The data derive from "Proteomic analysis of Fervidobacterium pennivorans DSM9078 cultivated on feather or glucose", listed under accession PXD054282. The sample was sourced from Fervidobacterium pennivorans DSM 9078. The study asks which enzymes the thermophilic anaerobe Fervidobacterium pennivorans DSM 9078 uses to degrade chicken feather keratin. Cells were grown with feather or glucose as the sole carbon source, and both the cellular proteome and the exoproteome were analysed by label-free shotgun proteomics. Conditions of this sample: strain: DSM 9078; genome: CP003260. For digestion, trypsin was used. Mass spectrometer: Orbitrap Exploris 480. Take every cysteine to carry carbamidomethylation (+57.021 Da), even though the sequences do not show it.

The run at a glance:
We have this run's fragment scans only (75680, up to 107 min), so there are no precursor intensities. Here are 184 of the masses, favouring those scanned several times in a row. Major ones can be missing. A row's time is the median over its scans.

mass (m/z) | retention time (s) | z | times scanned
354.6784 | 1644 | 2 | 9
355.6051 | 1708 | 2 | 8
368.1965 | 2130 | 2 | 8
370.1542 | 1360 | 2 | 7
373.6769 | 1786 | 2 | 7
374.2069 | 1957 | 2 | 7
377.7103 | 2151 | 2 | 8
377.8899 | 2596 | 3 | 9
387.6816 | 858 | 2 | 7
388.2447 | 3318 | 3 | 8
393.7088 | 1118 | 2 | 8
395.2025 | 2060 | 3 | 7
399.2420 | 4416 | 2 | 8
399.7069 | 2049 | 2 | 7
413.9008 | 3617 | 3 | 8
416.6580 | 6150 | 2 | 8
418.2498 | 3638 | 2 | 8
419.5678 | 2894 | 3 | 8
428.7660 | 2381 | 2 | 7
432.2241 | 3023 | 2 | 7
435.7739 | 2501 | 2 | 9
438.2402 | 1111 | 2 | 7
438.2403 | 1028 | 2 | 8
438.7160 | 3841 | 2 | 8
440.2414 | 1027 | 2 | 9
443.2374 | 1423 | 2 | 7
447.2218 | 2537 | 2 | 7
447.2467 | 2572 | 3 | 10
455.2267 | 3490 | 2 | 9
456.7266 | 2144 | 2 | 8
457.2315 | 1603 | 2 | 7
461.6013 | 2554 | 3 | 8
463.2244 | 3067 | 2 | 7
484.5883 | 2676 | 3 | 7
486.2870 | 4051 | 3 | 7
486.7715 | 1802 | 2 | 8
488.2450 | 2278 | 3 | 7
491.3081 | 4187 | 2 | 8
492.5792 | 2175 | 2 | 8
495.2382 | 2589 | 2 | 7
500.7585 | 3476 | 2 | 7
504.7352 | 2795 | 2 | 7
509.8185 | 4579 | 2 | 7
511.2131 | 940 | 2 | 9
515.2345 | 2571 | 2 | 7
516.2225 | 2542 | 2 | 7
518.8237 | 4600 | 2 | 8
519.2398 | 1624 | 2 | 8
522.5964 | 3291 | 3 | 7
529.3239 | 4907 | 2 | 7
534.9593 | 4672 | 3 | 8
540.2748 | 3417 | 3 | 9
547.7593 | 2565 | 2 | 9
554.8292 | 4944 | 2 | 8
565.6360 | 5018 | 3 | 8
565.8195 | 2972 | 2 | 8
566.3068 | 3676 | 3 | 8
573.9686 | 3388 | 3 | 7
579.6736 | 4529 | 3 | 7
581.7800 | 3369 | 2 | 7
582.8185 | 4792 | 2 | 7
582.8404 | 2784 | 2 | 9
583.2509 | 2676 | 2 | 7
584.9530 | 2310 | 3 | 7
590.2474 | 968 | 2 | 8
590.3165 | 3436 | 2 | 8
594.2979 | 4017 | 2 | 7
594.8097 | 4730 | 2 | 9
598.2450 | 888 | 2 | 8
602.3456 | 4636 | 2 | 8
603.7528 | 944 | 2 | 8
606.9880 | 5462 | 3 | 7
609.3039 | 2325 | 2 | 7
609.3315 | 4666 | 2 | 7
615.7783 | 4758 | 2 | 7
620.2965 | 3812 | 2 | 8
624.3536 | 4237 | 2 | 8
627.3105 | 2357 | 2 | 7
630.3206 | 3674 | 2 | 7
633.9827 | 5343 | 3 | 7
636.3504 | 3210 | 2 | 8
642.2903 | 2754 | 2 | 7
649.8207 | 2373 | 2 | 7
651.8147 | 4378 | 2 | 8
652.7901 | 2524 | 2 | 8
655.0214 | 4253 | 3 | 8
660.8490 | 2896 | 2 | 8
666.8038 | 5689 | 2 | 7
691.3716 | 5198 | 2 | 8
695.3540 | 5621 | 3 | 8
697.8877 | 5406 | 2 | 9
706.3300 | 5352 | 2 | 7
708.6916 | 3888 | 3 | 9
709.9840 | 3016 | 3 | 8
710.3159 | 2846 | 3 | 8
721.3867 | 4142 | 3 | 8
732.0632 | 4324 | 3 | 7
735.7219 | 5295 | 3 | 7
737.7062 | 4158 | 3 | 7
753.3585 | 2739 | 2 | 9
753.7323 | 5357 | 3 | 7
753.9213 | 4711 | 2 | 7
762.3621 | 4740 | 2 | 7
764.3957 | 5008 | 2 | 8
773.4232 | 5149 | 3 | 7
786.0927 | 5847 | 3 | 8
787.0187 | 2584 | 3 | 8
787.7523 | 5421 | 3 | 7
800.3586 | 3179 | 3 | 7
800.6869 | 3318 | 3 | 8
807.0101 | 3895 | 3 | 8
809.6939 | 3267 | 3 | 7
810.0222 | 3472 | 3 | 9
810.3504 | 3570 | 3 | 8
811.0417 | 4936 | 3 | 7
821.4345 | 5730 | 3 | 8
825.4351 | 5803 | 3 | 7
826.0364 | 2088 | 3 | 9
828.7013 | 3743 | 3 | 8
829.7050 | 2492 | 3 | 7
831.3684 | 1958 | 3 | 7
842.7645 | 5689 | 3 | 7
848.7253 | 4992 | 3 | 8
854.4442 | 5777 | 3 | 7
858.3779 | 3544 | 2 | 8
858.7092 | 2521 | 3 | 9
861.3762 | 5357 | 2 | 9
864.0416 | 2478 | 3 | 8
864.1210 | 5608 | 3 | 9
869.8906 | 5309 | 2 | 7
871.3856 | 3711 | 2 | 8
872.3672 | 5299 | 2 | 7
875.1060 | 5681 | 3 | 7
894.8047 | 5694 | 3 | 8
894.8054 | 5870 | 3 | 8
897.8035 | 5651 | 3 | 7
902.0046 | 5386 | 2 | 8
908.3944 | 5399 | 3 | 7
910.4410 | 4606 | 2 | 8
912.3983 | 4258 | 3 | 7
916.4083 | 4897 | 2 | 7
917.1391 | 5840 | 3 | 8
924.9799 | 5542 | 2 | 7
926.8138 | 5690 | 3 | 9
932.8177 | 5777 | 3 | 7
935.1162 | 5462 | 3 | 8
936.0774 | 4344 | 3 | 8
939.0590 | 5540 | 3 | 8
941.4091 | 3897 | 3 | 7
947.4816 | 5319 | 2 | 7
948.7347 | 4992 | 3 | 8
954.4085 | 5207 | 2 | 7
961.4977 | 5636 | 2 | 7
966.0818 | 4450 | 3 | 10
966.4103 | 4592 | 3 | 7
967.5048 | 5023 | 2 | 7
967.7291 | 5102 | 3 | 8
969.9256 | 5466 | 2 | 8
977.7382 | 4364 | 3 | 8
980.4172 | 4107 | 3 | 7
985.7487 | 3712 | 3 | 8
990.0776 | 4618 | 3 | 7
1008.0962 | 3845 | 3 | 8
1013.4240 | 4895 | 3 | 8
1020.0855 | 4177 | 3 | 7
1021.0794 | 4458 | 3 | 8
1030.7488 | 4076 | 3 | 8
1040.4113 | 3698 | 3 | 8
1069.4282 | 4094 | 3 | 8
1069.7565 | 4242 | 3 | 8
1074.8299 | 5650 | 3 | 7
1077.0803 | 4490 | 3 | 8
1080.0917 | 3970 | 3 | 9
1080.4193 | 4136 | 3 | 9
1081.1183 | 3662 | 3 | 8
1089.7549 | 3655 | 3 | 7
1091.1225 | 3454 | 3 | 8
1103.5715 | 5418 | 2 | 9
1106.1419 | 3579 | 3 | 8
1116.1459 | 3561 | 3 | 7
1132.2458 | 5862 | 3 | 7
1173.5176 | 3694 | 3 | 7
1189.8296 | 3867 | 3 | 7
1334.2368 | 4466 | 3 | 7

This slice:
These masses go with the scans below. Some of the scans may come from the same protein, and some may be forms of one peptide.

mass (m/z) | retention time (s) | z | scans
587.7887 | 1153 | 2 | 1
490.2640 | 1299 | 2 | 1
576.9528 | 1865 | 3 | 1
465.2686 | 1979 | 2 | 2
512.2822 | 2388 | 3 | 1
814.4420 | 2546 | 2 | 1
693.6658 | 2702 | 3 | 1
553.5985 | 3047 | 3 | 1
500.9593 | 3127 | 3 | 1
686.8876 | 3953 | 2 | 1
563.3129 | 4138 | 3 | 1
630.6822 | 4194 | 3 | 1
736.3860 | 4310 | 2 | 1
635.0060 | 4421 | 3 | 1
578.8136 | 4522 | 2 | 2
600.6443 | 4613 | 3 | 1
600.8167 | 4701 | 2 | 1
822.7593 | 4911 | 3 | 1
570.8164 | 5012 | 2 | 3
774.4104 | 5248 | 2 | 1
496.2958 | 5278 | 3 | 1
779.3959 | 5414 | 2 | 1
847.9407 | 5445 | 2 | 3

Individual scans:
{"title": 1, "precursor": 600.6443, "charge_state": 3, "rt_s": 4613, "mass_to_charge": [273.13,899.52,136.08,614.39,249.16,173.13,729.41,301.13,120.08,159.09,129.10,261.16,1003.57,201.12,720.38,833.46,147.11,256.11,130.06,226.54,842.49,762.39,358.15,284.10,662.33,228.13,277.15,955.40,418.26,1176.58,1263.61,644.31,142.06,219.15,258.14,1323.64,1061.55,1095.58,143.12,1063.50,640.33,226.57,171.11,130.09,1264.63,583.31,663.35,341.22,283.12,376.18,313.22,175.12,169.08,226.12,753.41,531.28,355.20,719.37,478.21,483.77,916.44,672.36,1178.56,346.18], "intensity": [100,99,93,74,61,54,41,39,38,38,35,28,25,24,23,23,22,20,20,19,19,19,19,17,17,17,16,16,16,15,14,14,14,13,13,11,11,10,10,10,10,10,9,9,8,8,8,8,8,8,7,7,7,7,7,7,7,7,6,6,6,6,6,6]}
Top candidate: LYSLFDSSLREIDNK [secure]
Protein: S-layer protein (Ferpe_0956, H9UC23)
Matched peaks:
mz,ion
120.08,immonium F
129.10,y1-H2O
130.09,y1-NH3
136.08,immonium Y
147.11,y1
249.16,a2
261.16,y2
277.15,b2
346.18,b3-H2O
376.18,y3
531.28,y9²⁺
583.31,b10-NH3²⁺
662.33,y11²⁺
762.39,y13²⁺
1061.55,y9
1176.58,y10
1323.64,y11

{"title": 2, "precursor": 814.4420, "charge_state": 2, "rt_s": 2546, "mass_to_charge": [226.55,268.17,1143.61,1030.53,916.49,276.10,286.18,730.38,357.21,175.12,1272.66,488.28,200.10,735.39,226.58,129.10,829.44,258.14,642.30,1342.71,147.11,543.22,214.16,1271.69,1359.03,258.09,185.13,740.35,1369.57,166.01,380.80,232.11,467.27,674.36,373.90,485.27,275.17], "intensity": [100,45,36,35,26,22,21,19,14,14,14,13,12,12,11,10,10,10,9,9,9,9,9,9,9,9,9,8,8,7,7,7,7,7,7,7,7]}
Top candidate: ATIAQLNSVNQNVQK [secure]
Protein: S-layer protein (Ferpe_0956, H9UC23)
Matched peaks:
mz,ion
129.10,y1-H2O
147.11,y1
185.13,int. IA
200.10,int. AQ
258.14,y2-NH3
268.17,b3-H2O
275.17,y2
286.18,b3
357.21,b4
467.27,b5-H2O
485.27,b5
488.28,y4
730.38,y6
916.49,y8
1030.53,y9
1143.61,y10
1271.69,y11
1342.71,y12

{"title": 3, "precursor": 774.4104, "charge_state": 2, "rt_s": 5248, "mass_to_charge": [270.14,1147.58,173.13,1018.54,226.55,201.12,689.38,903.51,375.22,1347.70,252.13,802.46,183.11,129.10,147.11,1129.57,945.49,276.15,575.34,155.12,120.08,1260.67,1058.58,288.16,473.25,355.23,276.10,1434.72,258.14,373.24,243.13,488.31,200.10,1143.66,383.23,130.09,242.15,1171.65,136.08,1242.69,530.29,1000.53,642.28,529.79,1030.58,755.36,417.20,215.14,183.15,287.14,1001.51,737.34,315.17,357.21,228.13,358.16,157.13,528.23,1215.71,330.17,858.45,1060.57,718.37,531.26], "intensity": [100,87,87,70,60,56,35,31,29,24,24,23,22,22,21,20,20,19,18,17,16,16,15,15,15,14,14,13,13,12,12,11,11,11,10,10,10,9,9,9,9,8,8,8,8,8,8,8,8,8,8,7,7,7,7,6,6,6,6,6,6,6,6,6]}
Top candidate: LSSIEDTINSIVEK [secure]
Protein: S-layer protein (Ferpe_0956, H9UC23)
Matched peaks:
mz,ion
129.10,y1-H2O
130.09,y1-NH3
147.11,y1
173.13,a2
183.11,b2-H2O
201.12,b2
215.14,int. TI
228.13,int. IN
243.13,int. IE
258.14,y2-H2O
270.14,b3-H2O
276.15,y2
288.16,b3
315.17,int. INS
330.17,int. SIE
357.21,y3-H2O
358.16,int. IED
375.22,y3
383.23,b4-H2O
417.20,int. SSIE
488.31,y4
575.34,y5
689.38,y6
802.46,y7
903.51,y8
1000.53,y9-H2O
1001.51,y9-NH3
1018.54,y9
1129.57,y10-H2O
1147.58,y10
1260.67,y11
1347.70,y12
1434.72,y13

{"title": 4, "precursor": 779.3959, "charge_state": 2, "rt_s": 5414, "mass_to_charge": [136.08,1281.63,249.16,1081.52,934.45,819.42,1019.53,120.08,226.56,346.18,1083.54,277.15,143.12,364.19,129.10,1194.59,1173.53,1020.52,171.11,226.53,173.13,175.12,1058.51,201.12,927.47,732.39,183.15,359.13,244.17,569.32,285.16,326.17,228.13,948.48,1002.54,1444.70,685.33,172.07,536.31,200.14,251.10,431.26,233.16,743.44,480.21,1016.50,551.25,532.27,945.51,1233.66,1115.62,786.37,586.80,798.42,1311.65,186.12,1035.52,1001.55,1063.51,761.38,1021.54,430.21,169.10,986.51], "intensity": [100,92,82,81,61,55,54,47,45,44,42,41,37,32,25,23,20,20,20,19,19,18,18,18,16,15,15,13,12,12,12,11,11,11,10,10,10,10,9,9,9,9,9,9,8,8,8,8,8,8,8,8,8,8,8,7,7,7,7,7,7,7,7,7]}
Compared with scan 1, this peptide measures about 242.13 Da lighter. Recurring here: that scan's b2. Moved by the same mass: scan 1's y9 to 819.42 (y7 here), y10 to 934.45 (y8 here), y11 to 1081.52 (y9 here).
Top candidate: LYSLFDSSLREID [secure]
Protein: S-layer protein (Ferpe_0956, H9UC23)
Matched peaks:
mz,ion
120.08,immonium F
136.08,immonium Y
173.13,int. SL-CO
201.12,int. SL
249.16,a2
251.10,int. YS
277.15,b2
346.18,b3-H2O
364.19,b3
532.27,y4
732.39,y6
819.42,y7
934.45,y8
1063.51,y9-H2O
1081.52,y9
1194.59,y10
1281.63,y11
1311.65,b11
1444.70,y12

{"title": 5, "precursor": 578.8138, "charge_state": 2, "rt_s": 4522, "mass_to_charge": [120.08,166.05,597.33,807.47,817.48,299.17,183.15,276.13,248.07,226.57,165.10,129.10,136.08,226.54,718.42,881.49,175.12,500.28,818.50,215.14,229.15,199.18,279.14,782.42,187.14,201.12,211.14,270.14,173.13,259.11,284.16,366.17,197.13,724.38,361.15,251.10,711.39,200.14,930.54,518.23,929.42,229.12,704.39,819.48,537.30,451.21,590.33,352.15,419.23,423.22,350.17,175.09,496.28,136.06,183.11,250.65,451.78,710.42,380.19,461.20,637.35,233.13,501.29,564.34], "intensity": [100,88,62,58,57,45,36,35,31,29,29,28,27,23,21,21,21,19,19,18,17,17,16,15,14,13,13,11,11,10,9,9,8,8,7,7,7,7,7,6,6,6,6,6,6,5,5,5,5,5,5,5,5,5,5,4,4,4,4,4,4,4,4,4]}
Top candidate: FQVAM(+15.99)LLYR [secure]
Protein: S-layer protein (Ferpe_0956, H9UC23)
Matched peaks:
mz,ion
120.08,immonium F
136.08,immonium Y
175.12,y1
259.11,b2-NH3
276.13,b2
299.17,int. QVA
564.34,y4
711.39,y5
718.42,y6-CH4SO
782.42,y6
881.49,y7
Looks chimeric with: TGKVGFIGGIPIPPVER [z=3] - y4 500.28, b6 590.33, y5 597.33, y6 710.42, y7 807.47, b10 930.54

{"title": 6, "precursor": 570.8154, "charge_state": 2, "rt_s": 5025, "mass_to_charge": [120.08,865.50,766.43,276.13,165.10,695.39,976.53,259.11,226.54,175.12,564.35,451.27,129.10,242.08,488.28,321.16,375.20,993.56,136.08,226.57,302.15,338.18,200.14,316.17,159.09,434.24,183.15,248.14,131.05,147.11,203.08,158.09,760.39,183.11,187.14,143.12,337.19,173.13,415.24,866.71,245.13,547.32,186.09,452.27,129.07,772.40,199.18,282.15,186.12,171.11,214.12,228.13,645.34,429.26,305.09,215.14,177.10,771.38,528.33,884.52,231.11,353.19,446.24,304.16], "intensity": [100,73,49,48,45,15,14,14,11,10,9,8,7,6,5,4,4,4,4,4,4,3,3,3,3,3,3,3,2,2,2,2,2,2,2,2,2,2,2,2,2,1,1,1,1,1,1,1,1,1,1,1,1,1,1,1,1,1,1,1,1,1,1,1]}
Against scan 5, the neutral mass is about 16.00 Da lighter. The peaks in common include scan 5's b2, y1 and y4. Moved by the same mass: that scan's y5 to 695.39, y6 to 766.43, y7 to 865.50.
Top candidate: FQVAMLLYR [secure]
Protein: S-layer protein (Ferpe_0956, H9UC23)
Matched peaks:
mz,ion
120.08,immonium F
136.08,immonium Y
143.12,int. VA-CO
158.09,y1-NH3
171.11,int. VA
175.12,y1
200.14,int. QV-CO
203.08,int. AM
228.13,int. QV
245.13,int. ML
248.14,a2
259.11,b2-NH3
276.13,b2
302.15,int. VAM
316.17,int. AML
321.16,y2-NH3
338.18,y2
375.20,b3
415.24,int. VAML
429.26,int. AMLL
434.24,y3-NH3
446.24,b4
451.27,y3
547.32,y4-NH3
564.35,y4
695.39,y5
766.43,y6
865.50,y7
976.53,y8-NH3
993.56,y8

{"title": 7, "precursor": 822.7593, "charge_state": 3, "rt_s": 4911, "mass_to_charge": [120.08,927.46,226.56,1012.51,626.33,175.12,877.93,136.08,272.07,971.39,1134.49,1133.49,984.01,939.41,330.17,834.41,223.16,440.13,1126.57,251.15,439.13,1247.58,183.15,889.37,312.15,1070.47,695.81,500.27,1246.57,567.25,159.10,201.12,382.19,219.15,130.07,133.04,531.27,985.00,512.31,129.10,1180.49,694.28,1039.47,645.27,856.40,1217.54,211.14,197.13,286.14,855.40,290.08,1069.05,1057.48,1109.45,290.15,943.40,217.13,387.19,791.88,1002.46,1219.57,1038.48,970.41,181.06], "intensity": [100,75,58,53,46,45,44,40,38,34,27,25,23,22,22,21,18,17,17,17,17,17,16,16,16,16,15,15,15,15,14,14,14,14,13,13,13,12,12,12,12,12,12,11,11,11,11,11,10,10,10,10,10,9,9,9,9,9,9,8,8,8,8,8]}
Top candidate: LTDLGIVSGFPDGTFRGNETLTR [probable]
Protein: S-layer protein (Ferpe_0956, H9UC23)
Matched peaks:
mz,ion
120.08,immonium F
175.12,y1
197.13,b2-H2O
286.14,int. DLG
312.15,b3-H2O
330.17,b3
387.19,int. TDLG
500.27,b5
626.33,y11²⁺
834.41,y15²⁺
877.93,y16²⁺
927.46,y17²⁺
984.01,y18²⁺
1012.51,y19²⁺
1069.05,y20²⁺
1126.57,y21²⁺

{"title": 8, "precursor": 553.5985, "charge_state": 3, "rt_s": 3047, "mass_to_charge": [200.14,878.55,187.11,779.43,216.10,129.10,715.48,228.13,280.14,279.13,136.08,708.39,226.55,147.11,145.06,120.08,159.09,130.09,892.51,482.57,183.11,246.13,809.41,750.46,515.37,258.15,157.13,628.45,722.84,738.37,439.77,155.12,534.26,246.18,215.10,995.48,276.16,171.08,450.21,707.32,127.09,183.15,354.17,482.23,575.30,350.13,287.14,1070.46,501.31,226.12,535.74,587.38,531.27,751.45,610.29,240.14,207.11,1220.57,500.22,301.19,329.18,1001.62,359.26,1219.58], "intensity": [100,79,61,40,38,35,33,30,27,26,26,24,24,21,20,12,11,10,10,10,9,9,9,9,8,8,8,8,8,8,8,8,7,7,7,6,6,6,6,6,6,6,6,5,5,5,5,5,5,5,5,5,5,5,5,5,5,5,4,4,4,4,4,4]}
Top candidate: DVPQSHWAYEAVEK [secure]
Protein: S-layer protein (Ferpe_0956, H9UC23)
Matched peaks:
mz,ion
129.10,y1-H2O
130.09,y1-NH3
136.08,immonium Y
147.11,y1
159.09,immonium W
187.11,a2
215.10,b2
258.15,y2-H2O
276.16,y2
450.21,int. PQSH
482.23,y12³⁺
482.57,y12³⁺ isotope
575.30,y5
610.29,y10²⁺
707.32,int. PQSHWA
722.84,y12²⁺
738.37,y6
809.41,y7
995.48,y8
1219.58,y10
1220.57,y10 isotope
Looks chimeric with: NIYSLVIRK [z=2] - b2 228.13, y4 515.37, y5 628.45, y6 715.48, y7 878.55

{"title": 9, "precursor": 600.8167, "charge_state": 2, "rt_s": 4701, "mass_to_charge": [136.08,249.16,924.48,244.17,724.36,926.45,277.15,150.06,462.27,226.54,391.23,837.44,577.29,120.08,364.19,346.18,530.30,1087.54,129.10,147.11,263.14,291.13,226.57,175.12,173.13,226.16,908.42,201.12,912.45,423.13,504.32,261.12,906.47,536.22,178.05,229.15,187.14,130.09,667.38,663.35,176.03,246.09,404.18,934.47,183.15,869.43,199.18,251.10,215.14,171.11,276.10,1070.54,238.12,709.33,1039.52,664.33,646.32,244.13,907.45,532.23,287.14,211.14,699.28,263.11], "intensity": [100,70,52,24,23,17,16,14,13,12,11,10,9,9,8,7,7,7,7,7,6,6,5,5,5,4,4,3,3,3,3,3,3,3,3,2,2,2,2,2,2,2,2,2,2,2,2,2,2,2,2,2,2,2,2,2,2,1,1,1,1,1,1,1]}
Relative to scan 4, this peptide measures about 357.16 Da lighter. Shared peaks include that scan's b2 and b3. Moved by the same mass: that scan's y7 to 462.27 (y4 here), y8 to 577.29 (y5 here), y9 to 724.36 (y6 here), y10 to 837.44 (y7 here), y11 to 924.48 (y8 here).
Top candidate: LYSLFDSSLR [secure]
Protein: S-layer protein (Ferpe_0956, H9UC23)
Matched peaks:
mz,ion
120.08,immonium F
136.08,immonium Y
173.13,int. SL-CO
175.12,y1
201.12,int. SL
249.16,a2
251.10,int. YS
277.15,b2
346.18,b3-H2O
364.19,b3
462.27,y4
577.29,y5
724.36,y6
837.44,y7
906.47,y8-H2O
907.45,y8-NH3
924.48,y8
1087.54,y9

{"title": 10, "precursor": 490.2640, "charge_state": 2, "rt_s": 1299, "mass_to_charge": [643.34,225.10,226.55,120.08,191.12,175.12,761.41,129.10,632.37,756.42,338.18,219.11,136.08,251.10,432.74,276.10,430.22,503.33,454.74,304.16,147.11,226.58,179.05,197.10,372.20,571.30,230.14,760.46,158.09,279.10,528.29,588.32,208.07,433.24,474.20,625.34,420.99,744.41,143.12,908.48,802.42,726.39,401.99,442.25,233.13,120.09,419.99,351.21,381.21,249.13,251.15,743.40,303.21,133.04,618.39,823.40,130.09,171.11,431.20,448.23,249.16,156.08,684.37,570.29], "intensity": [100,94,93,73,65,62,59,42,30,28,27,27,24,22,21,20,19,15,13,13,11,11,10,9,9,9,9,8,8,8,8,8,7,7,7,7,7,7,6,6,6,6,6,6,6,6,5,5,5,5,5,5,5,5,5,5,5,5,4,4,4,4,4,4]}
Top candidate: AFEESLKR [secure]
Protein: S-layer protein (Ferpe_0956, H9UC23)
Matched peaks:
mz,ion
120.08,immonium F
158.09,y1-NH3
175.12,y1
191.12,a2
219.11,b2
303.21,y2
372.20,y6-H2O²⁺
381.21,y6²⁺
454.74,y7²⁺
503.33,y4
632.37,y5
761.41,y6
908.48,y7

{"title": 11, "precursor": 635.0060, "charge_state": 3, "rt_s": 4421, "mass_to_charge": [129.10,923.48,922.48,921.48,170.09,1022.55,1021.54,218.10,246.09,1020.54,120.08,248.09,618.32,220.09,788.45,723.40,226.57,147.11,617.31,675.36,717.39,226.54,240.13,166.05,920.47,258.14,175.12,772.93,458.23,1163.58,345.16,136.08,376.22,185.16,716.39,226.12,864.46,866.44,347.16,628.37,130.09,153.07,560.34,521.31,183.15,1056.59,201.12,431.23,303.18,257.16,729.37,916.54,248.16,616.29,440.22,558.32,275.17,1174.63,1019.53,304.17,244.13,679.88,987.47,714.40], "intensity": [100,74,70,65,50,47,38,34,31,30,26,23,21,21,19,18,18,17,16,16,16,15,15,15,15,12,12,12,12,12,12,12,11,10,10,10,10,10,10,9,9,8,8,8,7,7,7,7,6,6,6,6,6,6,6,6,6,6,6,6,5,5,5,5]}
Top candidate: DDKVSALEEKLDALTQK [secure]
Protein: S-layer protein (Ferpe_0956, H9UC23)
Matched peaks:
mz,ion
129.10,y1-H2O
130.09,y1-NH3
147.11,y1
257.16,y2-H2O
258.14,y2-NH3
275.17,y2
376.22,y3
440.22,b4-H2O
458.23,b4
560.34,y5
616.29,b6
675.36,y6
679.88,y12²⁺
714.40,y13-H2O²⁺
723.40,y13²⁺
729.37,b7
772.93,y14²⁺
788.45,y7
916.54,y8
987.47,b9
1174.63,y10

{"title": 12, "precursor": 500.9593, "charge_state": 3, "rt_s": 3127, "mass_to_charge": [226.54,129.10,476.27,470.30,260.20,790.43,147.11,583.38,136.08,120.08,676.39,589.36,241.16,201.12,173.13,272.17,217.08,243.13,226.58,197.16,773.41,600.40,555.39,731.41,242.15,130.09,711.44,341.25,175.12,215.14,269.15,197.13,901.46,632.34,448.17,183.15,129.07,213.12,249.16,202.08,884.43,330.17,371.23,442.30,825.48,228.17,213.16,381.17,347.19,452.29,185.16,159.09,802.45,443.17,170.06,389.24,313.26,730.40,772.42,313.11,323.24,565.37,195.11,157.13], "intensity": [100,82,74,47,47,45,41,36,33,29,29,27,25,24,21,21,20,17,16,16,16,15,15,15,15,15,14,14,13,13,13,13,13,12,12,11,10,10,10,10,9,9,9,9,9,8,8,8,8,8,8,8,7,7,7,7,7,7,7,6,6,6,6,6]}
Top candidate: KVIEIQNSISELK [secure]
Protein: S-layer protein (Ferpe_0956, H9UC23)
Matched peaks:
mz,ion
129.10,y1-H2O
130.09,y1-NH3
147.11,y1
173.13,int. SI-CO
185.16,int. VI-CO
201.12,int. SI
202.08,int. NS
213.16,int. VI
215.14,int. IE-CO
217.08,int. SE
228.17,b2
243.13,int. IE
260.20,y2
313.26,a3
323.24,b3-H2O
341.25,b3
371.23,y3-H2O
389.24,y3
442.30,a4
452.29,b4-H2O
470.30,b4
476.27,y4
555.39,a5
565.37,b5-H2O
583.38,b5
589.36,y5
676.39,y6
711.44,b6
772.42,y7-H2O
773.41,y7-NH3
790.43,y7
825.48,b7
901.46,y8-NH3

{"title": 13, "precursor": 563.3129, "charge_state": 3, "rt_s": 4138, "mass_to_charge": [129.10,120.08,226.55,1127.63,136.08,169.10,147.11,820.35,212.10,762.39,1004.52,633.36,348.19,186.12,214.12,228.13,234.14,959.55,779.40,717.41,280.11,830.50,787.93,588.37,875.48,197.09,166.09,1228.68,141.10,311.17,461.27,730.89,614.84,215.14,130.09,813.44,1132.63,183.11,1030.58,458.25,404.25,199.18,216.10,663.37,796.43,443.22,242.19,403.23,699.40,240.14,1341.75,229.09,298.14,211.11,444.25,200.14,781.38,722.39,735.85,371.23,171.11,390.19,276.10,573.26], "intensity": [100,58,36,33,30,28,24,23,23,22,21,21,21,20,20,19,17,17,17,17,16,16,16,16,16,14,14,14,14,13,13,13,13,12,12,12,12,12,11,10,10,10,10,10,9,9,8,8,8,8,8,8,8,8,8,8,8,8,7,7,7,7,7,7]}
Top candidate: INNTLKELEATLNSK [secure]
Protein: S-layer protein (Ferpe_0956, H9UC23)
Matched peaks:
mz,ion
129.10,y1-H2O
130.09,y1-NH3
147.11,y1
166.09,y3-NH3²⁺
200.14,a2
211.11,b2-NH3
228.13,b2
234.14,y2
348.19,y3
443.22,b4
444.25,y4-NH3
461.27,y4
614.84,y11-NH3²⁺
633.36,y6
722.39,y13-NH3²⁺
730.89,y13²⁺
762.39,y7
779.40,y14-NH3²⁺
787.93,y14²⁺
796.43,b7-NH3
813.44,b7
875.48,y8
1004.52,y9
1132.63,y10
1228.68,y11-NH3

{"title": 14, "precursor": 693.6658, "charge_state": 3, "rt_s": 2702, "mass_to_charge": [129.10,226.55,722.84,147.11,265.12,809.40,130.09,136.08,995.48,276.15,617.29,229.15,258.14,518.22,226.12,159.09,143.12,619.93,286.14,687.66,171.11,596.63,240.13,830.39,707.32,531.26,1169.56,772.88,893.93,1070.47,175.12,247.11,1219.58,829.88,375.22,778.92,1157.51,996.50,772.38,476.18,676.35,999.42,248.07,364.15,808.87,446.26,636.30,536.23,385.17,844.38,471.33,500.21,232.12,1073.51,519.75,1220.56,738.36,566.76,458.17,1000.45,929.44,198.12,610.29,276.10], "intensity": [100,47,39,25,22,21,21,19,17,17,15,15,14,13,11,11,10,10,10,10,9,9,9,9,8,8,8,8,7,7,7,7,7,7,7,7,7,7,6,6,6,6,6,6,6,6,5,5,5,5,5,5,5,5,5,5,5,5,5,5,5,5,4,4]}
Compared with scan 8, this peptide measures about 420.20 Da heavier. The peaks in common include that scan's y1, y2, y6, y7, y8, y10, y10²⁺ and y12²⁺.
Top candidate: EYKDVPQSHWAYEAVEK [secure]
Protein: S-layer protein (Ferpe_0956, H9UC23)
Matched peaks:
mz,ion
129.10,y1-H2O
130.09,y1-NH3
136.08,immonium Y
143.12,int. AV-CO
147.11,y1
159.09,immonium W
171.11,int. AV
198.12,int. PQ-CO
226.12,int. PQ
258.14,y2-H2O
265.12,a2
276.15,y2
364.15,int. AYE
375.22,y3
446.26,y4
518.22,b4-H2O
536.23,b4
610.29,y10²⁺
617.29,b5-H2O
687.66,parent-H2O³⁺
707.32,int. PQSHWA
722.84,y12²⁺
738.36,y6
772.38,y13²⁺
772.88,y13²⁺ isotope
809.40,y7
829.88,y14²⁺
830.39,y14²⁺ isotope
844.38,b14-NH3²⁺
893.93,y15²⁺
929.44,b8-H2O
995.48,y8
1219.58,y10

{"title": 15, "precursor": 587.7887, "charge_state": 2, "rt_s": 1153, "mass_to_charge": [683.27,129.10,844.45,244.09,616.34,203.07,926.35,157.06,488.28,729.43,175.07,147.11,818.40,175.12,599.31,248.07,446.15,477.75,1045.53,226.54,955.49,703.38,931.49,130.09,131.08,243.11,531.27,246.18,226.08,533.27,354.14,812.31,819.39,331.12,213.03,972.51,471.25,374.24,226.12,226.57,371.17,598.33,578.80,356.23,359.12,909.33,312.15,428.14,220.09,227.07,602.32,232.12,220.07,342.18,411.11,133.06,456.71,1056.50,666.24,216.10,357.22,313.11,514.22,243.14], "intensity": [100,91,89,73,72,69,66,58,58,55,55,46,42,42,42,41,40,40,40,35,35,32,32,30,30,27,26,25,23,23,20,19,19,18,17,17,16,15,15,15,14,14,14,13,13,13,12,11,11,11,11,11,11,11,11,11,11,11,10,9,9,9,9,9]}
Top candidate: SDQDIQNQVK [secure]
Protein: S-layer protein (Ferpe_0956, H9UC23)
Matched peaks:
mz,ion
129.10,y1-H2O
130.09,y1-NH3
147.11,y1
175.07,a2
203.07,b2
216.10,int. DQ-CO
243.11,int. QN
244.09,int. DQ
246.18,y2
313.11,b3-H2O
331.12,b3
342.18,int. NQV
356.23,y3-H2O
357.22,y3-NH3
359.12,int. DQD
371.17,int. QNQ
374.24,y3
428.14,b4-H2O
446.15,b4
471.25,y4-NH3
477.75,y8-H2O²⁺
488.28,y4
599.31,y5-NH3
616.34,y5
729.43,y6
844.45,y7
955.49,y8-NH3
972.51,y8

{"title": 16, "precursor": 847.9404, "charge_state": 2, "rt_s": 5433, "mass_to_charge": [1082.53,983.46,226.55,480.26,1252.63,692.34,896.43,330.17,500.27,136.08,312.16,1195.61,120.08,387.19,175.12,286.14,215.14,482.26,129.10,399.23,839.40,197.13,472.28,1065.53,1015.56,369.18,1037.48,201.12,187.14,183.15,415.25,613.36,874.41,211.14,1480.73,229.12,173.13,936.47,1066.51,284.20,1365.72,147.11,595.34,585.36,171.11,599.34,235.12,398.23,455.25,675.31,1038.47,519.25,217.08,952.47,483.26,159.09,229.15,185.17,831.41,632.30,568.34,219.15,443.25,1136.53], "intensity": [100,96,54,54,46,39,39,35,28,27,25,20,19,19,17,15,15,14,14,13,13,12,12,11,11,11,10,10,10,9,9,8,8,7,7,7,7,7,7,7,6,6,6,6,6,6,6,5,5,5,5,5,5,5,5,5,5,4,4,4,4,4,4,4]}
Against scan 7, the neutral mass is about 771.39 Da lighter. Shared peaks include that scan's b3, b5 and y1.
Top candidate: LTDLGIVSGFPDGTFR [secure]
Protein: S-layer protein (Ferpe_0956, H9UC23)
Matched peaks:
mz,ion
120.08,immonium F
171.11,int. LG
175.12,y1
187.14,a2
197.13,b2-H2O
201.12,int. DL-CO
215.14,b2
217.08,int. TD
229.12,int. DL
284.20,int. LGI
286.14,int. DLG
312.16,b3-H2O
330.17,b3
387.19,int. TDLG
399.23,int. DLGI
415.25,a4
443.25,b4
472.28,a5
480.26,y4
482.26,b5-H2O
500.27,b5
585.36,a6
595.34,b6-H2O
613.36,b6
675.31,y6-NH3
692.34,y6
839.40,y7
896.43,y8
983.46,y9
1082.53,y10
1195.61,y11
1252.63,y12
1365.72,y13
1480.73,y14

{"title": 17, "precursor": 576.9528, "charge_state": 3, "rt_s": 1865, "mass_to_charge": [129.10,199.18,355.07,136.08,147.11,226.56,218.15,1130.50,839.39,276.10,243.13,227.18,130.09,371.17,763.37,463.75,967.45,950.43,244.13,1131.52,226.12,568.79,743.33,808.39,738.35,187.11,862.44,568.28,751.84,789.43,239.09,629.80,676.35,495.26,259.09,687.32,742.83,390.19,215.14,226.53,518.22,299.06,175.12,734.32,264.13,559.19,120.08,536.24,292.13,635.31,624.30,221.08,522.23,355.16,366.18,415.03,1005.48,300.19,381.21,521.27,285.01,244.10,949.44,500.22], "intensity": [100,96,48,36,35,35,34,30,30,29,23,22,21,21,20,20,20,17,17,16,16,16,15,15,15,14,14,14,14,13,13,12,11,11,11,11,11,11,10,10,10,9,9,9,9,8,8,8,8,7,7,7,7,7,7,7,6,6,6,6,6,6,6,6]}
Top candidate: LLEDKYQTNENYAK [secure]
Protein: S-layer protein (Ferpe_0956, H9UC23)
Matched peaks:
mz,ion
129.10,y1-H2O
130.09,y1-NH3
136.08,immonium Y
147.11,y1
199.18,a2
215.14,int. LE-CO
218.15,y2
227.18,b2
243.13,int. LE
244.13,int. DK
264.13,int. YQ-CO
292.13,int. YQ
381.21,y3
495.26,y4
521.27,int. KYQT
624.30,y5
629.80,y10²⁺
687.32,y11²⁺
738.35,y6
742.83,y12-H2O²⁺
743.33,y12-NH3²⁺
751.84,y12²⁺
808.39,y13²⁺
839.39,y7
949.44,y8-H2O
950.43,y8-NH3
967.45,y8
1130.50,y9

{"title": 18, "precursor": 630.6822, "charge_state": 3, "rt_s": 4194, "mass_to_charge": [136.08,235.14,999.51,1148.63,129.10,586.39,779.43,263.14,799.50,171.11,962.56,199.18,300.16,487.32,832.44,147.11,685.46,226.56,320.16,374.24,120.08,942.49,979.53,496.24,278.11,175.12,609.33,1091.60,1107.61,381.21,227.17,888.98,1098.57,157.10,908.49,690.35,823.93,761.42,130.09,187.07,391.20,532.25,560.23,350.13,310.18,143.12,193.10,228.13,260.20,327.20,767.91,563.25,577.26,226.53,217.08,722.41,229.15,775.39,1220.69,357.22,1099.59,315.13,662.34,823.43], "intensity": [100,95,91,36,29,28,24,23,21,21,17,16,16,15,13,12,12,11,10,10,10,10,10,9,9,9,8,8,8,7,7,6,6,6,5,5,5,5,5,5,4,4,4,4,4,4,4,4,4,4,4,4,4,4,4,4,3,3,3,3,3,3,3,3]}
Compared with scan 10, this peptide measures about 910.51 Da heavier. The peaks in common include that scan's y1, y6, y6²⁺ and y7.
Top candidate: ILENAEIKAFEESLKR [probable]
Protein: S-layer protein (Ferpe_0956, H9UC23)
Matched peaks:
mz,ion
120.08,immonium F
175.12,y1
199.18,a2
227.17,b2
381.21,y6²⁺
761.42,y6
767.91,y13²⁺
823.43,y14-H2O²⁺
823.93,y14-NH3²⁺
832.44,y14²⁺
888.98,y15²⁺
908.49,y7
979.53,y8
1107.61,y9
1220.69,y10
Looks chimeric with: IGEYNVVINLK [z=2] - y1 147.11, b2 171.11, y2 260.20, b3 300.16, y3 374.24, y4 487.32, b5 577.26, y5 586.39, y6 685.46, y7 799.50, y8 962.56, y10 1148.63

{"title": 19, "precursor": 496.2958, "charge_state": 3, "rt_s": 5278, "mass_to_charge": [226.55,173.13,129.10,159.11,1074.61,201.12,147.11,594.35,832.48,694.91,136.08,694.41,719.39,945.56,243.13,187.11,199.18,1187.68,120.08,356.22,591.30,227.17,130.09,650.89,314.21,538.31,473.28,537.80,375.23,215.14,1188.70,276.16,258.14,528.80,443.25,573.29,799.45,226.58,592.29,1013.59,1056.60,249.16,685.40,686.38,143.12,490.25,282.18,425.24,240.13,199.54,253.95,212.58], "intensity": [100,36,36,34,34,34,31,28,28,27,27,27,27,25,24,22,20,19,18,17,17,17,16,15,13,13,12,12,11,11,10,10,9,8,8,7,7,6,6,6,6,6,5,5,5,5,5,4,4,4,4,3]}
Top candidate: VSLLELLKTDVEK [secure]
Protein: S-layer protein (Ferpe_0956, H9UC23)
Matched peaks:
mz,ion
129.10,y1-H2O
130.09,y1-NH3
147.11,y1
159.11,a2
173.13,int. SL-CO
187.11,b2
199.18,int. LL-CO
201.12,int. SL
215.14,int. LE-CO
227.17,int. LL
243.13,int. LE
258.14,y2-H2O
276.16,y2
282.18,b3-H2O
314.21,int. SLL
356.22,int. LLE
375.23,y3
443.25,int. SLLE
473.28,y8²⁺
490.25,y4
528.80,y9-H2O²⁺
537.80,y9²⁺
573.29,y5-H2O
591.30,y5
594.35,y10²⁺
650.89,y11²⁺
685.40,y12-H2O²⁺
694.41,y12²⁺
694.91,y12²⁺ isotope
719.39,y6
832.48,y7
945.56,y8
1056.60,y9-H2O
1074.61,y9
1187.68,y10

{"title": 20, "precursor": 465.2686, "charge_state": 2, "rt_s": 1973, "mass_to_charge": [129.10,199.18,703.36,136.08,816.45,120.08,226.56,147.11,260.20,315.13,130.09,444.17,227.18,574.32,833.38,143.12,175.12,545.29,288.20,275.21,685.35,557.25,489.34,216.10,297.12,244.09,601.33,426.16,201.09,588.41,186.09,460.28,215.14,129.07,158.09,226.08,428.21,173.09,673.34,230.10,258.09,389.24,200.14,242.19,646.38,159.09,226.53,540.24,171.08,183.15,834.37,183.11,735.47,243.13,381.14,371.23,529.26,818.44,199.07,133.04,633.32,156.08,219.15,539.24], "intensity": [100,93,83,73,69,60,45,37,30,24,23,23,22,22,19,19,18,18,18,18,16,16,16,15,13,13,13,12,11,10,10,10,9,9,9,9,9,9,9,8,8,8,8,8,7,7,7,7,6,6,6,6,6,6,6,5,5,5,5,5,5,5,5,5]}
Against scan 18, the neutral mass is about 960.50 Da lighter. The peaks in common include scan 18's b2. Shifted by that mass: that scan's y9 to 147.11 (y1 here), y10 to 260.20 (y2 here).
Top candidate: ILENAEIK [secure]
Protein: S-layer protein (Ferpe_0956, H9UC23)
Matched peaks:
mz,ion
129.10,y1-H2O
130.09,y1-NH3
147.11,y1
199.18,a2
227.18,b2
242.19,y2-H2O
260.20,y2
297.12,int. ENA-H2O
315.13,int. ENA
371.23,y3-H2O
389.24,y3
428.21,int. LENA
444.17,int. ENAE
460.28,y4
574.32,y5
685.35,y6-H2O
703.36,y6
816.45,y7

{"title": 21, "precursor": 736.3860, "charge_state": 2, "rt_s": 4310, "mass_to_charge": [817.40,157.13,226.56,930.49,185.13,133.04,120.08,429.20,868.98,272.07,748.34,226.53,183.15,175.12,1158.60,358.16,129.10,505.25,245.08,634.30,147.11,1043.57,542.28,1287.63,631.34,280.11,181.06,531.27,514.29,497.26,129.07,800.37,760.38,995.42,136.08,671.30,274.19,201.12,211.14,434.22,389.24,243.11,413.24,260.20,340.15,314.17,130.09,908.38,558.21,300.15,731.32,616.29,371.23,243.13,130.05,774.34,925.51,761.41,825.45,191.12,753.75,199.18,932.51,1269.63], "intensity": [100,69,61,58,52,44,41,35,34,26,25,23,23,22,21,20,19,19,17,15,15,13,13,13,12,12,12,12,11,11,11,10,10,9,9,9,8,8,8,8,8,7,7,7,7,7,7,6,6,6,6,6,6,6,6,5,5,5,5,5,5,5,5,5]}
Top candidate: ALEDLLGENQEIK [secure]
Protein: S-layer protein (Ferpe_0956, H9UC23)
Matched peaks:
mz,ion
129.10,y1-H2O
130.09,y1-NH3
147.11,y1
157.13,a2
185.13,b2
243.11,int. NQ
243.13,int. LE
245.08,int. ED
260.20,y2
300.15,int. LGE
314.17,b3
340.15,int. LED-H2O
358.16,int. LED
371.23,y3-H2O
389.24,y3
413.24,int. LLGE
429.20,b4
514.29,a5
542.28,b5
631.34,y5
760.38,y6
800.37,y7-NH3
817.40,y7
930.49,y8
1043.57,y9
1158.60,y10
1269.63,y11-H2O
1287.63,y11

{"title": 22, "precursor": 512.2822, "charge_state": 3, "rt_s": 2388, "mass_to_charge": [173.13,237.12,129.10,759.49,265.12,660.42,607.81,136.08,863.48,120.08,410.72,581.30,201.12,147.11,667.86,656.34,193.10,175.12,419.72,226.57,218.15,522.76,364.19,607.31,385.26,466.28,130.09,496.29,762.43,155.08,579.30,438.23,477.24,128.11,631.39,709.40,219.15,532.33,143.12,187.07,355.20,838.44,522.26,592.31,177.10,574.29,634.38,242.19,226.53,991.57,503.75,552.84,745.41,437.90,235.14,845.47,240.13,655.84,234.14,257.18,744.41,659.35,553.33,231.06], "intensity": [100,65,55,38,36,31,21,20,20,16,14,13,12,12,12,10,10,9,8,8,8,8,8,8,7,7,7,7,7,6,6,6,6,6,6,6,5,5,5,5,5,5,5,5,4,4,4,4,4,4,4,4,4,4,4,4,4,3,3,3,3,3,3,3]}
Top candidate: SIDDLKTQTTTLAK [secure]
Protein: S-layer protein (Ferpe_0956, H9UC23)
Matched peaks:
mz,ion
129.10,y1-H2O
130.09,y1-NH3
147.11,y1
173.13,a2
201.12,b2
218.15,y2
496.29,y9²⁺
552.84,y10²⁺
634.38,y6
659.35,b12²⁺
667.86,y12²⁺
745.41,y7-NH3
762.43,y7
845.47,y8-H2O
863.48,y8
991.57,y9

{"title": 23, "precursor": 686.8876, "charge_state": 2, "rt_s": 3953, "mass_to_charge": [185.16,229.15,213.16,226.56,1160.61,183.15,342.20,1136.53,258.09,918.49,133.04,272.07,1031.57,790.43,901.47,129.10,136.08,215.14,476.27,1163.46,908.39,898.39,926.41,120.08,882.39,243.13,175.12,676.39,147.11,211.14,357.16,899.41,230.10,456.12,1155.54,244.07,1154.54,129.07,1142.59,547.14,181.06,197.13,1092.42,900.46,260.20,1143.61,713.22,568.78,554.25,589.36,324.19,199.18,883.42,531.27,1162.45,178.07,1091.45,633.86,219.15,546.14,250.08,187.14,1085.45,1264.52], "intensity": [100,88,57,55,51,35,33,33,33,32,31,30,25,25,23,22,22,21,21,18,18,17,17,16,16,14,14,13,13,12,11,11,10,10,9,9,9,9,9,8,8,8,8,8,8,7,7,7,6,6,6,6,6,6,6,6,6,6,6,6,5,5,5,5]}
Compared with scan 12, the neutral mass is about 128.10 Da lighter. The peaks in common include that scan's y1, y2, y4, y5, y6 and y7. Shifted by that mass: that scan's b3 to 213.16 (b2 here), b4 to 342.20 (b3 here).
Top candidate: VIEIQNSISELK [secure]
Protein: S-layer protein (Ferpe_0956, H9UC23)
Matched peaks:
mz,ion
129.10,y1-H2O
147.11,y1
185.16,a2
213.16,b2
260.20,y2
324.19,b3-H2O
342.20,b3
476.27,y4
589.36,y5
676.39,y6
790.43,y7
901.47,y8-NH3
918.49,y8
1031.57,y9
1160.61,y10

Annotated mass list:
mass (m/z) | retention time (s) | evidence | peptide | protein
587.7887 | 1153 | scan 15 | SDQDIQNQVK | S-layer protein (H9UC23)
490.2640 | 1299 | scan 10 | AFEESLKR | S-layer protein (H9UC23)
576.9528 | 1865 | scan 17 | LLEDKYQTNENYAK | S-layer protein (H9UC23)
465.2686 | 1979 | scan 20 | ILENAEIK | S-layer protein (H9UC23)
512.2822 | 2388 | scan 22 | SIDDLKTQTTTLAK | S-layer protein (H9UC23)
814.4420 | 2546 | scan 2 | ATIAQLNSVNQNVQK | S-layer protein (H9UC23)
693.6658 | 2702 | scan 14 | EYKDVPQSHWAYEAVEK | S-layer protein (H9UC23)
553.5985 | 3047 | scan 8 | DVPQSHWAYEAVEK | S-layer protein (H9UC23)
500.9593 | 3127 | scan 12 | KVIEIQNSISELK | S-layer protein (H9UC23)
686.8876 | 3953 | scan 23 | VIEIQNSISELK | S-layer protein (H9UC23)
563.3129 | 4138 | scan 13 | INNTLKELEATLNSK | S-layer protein (H9UC23)
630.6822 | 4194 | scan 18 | ILENAEIKAFEESLKR | S-layer protein (H9UC23)
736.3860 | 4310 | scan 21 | ALEDLLGENQEIK | S-layer protein (H9UC23)
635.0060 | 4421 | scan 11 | DDKVSALEEKLDALTQK | S-layer protein (H9UC23)
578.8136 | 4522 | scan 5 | FQVAM(+15.99)LLYR | S-layer protein (H9UC23)
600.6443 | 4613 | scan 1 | LYSLFDSSLREIDNK | S-layer protein (H9UC23)
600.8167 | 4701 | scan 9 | LYSLFDSSLR | S-layer protein (H9UC23)
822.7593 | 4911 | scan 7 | LTDLGIVSGFPDGTFRGNETLTR | S-layer protein (H9UC23)
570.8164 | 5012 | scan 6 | FQVAMLLYR | S-layer protein (H9UC23)
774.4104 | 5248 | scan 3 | LSSIEDTINSIVEK | S-layer protein (H9UC23)
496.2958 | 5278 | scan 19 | VSLLELLKTDVEK | S-layer protein (H9UC23)
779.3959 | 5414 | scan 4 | LYSLFDSSLREID | S-layer protein (H9UC23)
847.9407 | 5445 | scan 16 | LTDLGIVSGFPDGTFR | S-layer protein (H9UC23)

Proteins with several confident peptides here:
- Scans 1, 2, 3, 4, 5, 6, 7, 8, 9, 10, 11, 12, 13, 14, 15, 16, 17, 18, 19, 20, 21, 22 and 23: 22 peptides of S-layer protein (Ferpe_0956, H9UC23). These scans cover residues 24-87, 216-230, 262-274, 278-290, 329-338, 350-362, 408-437, 440-453, 564-578, 646-659 and 665-681 of its 970 residues.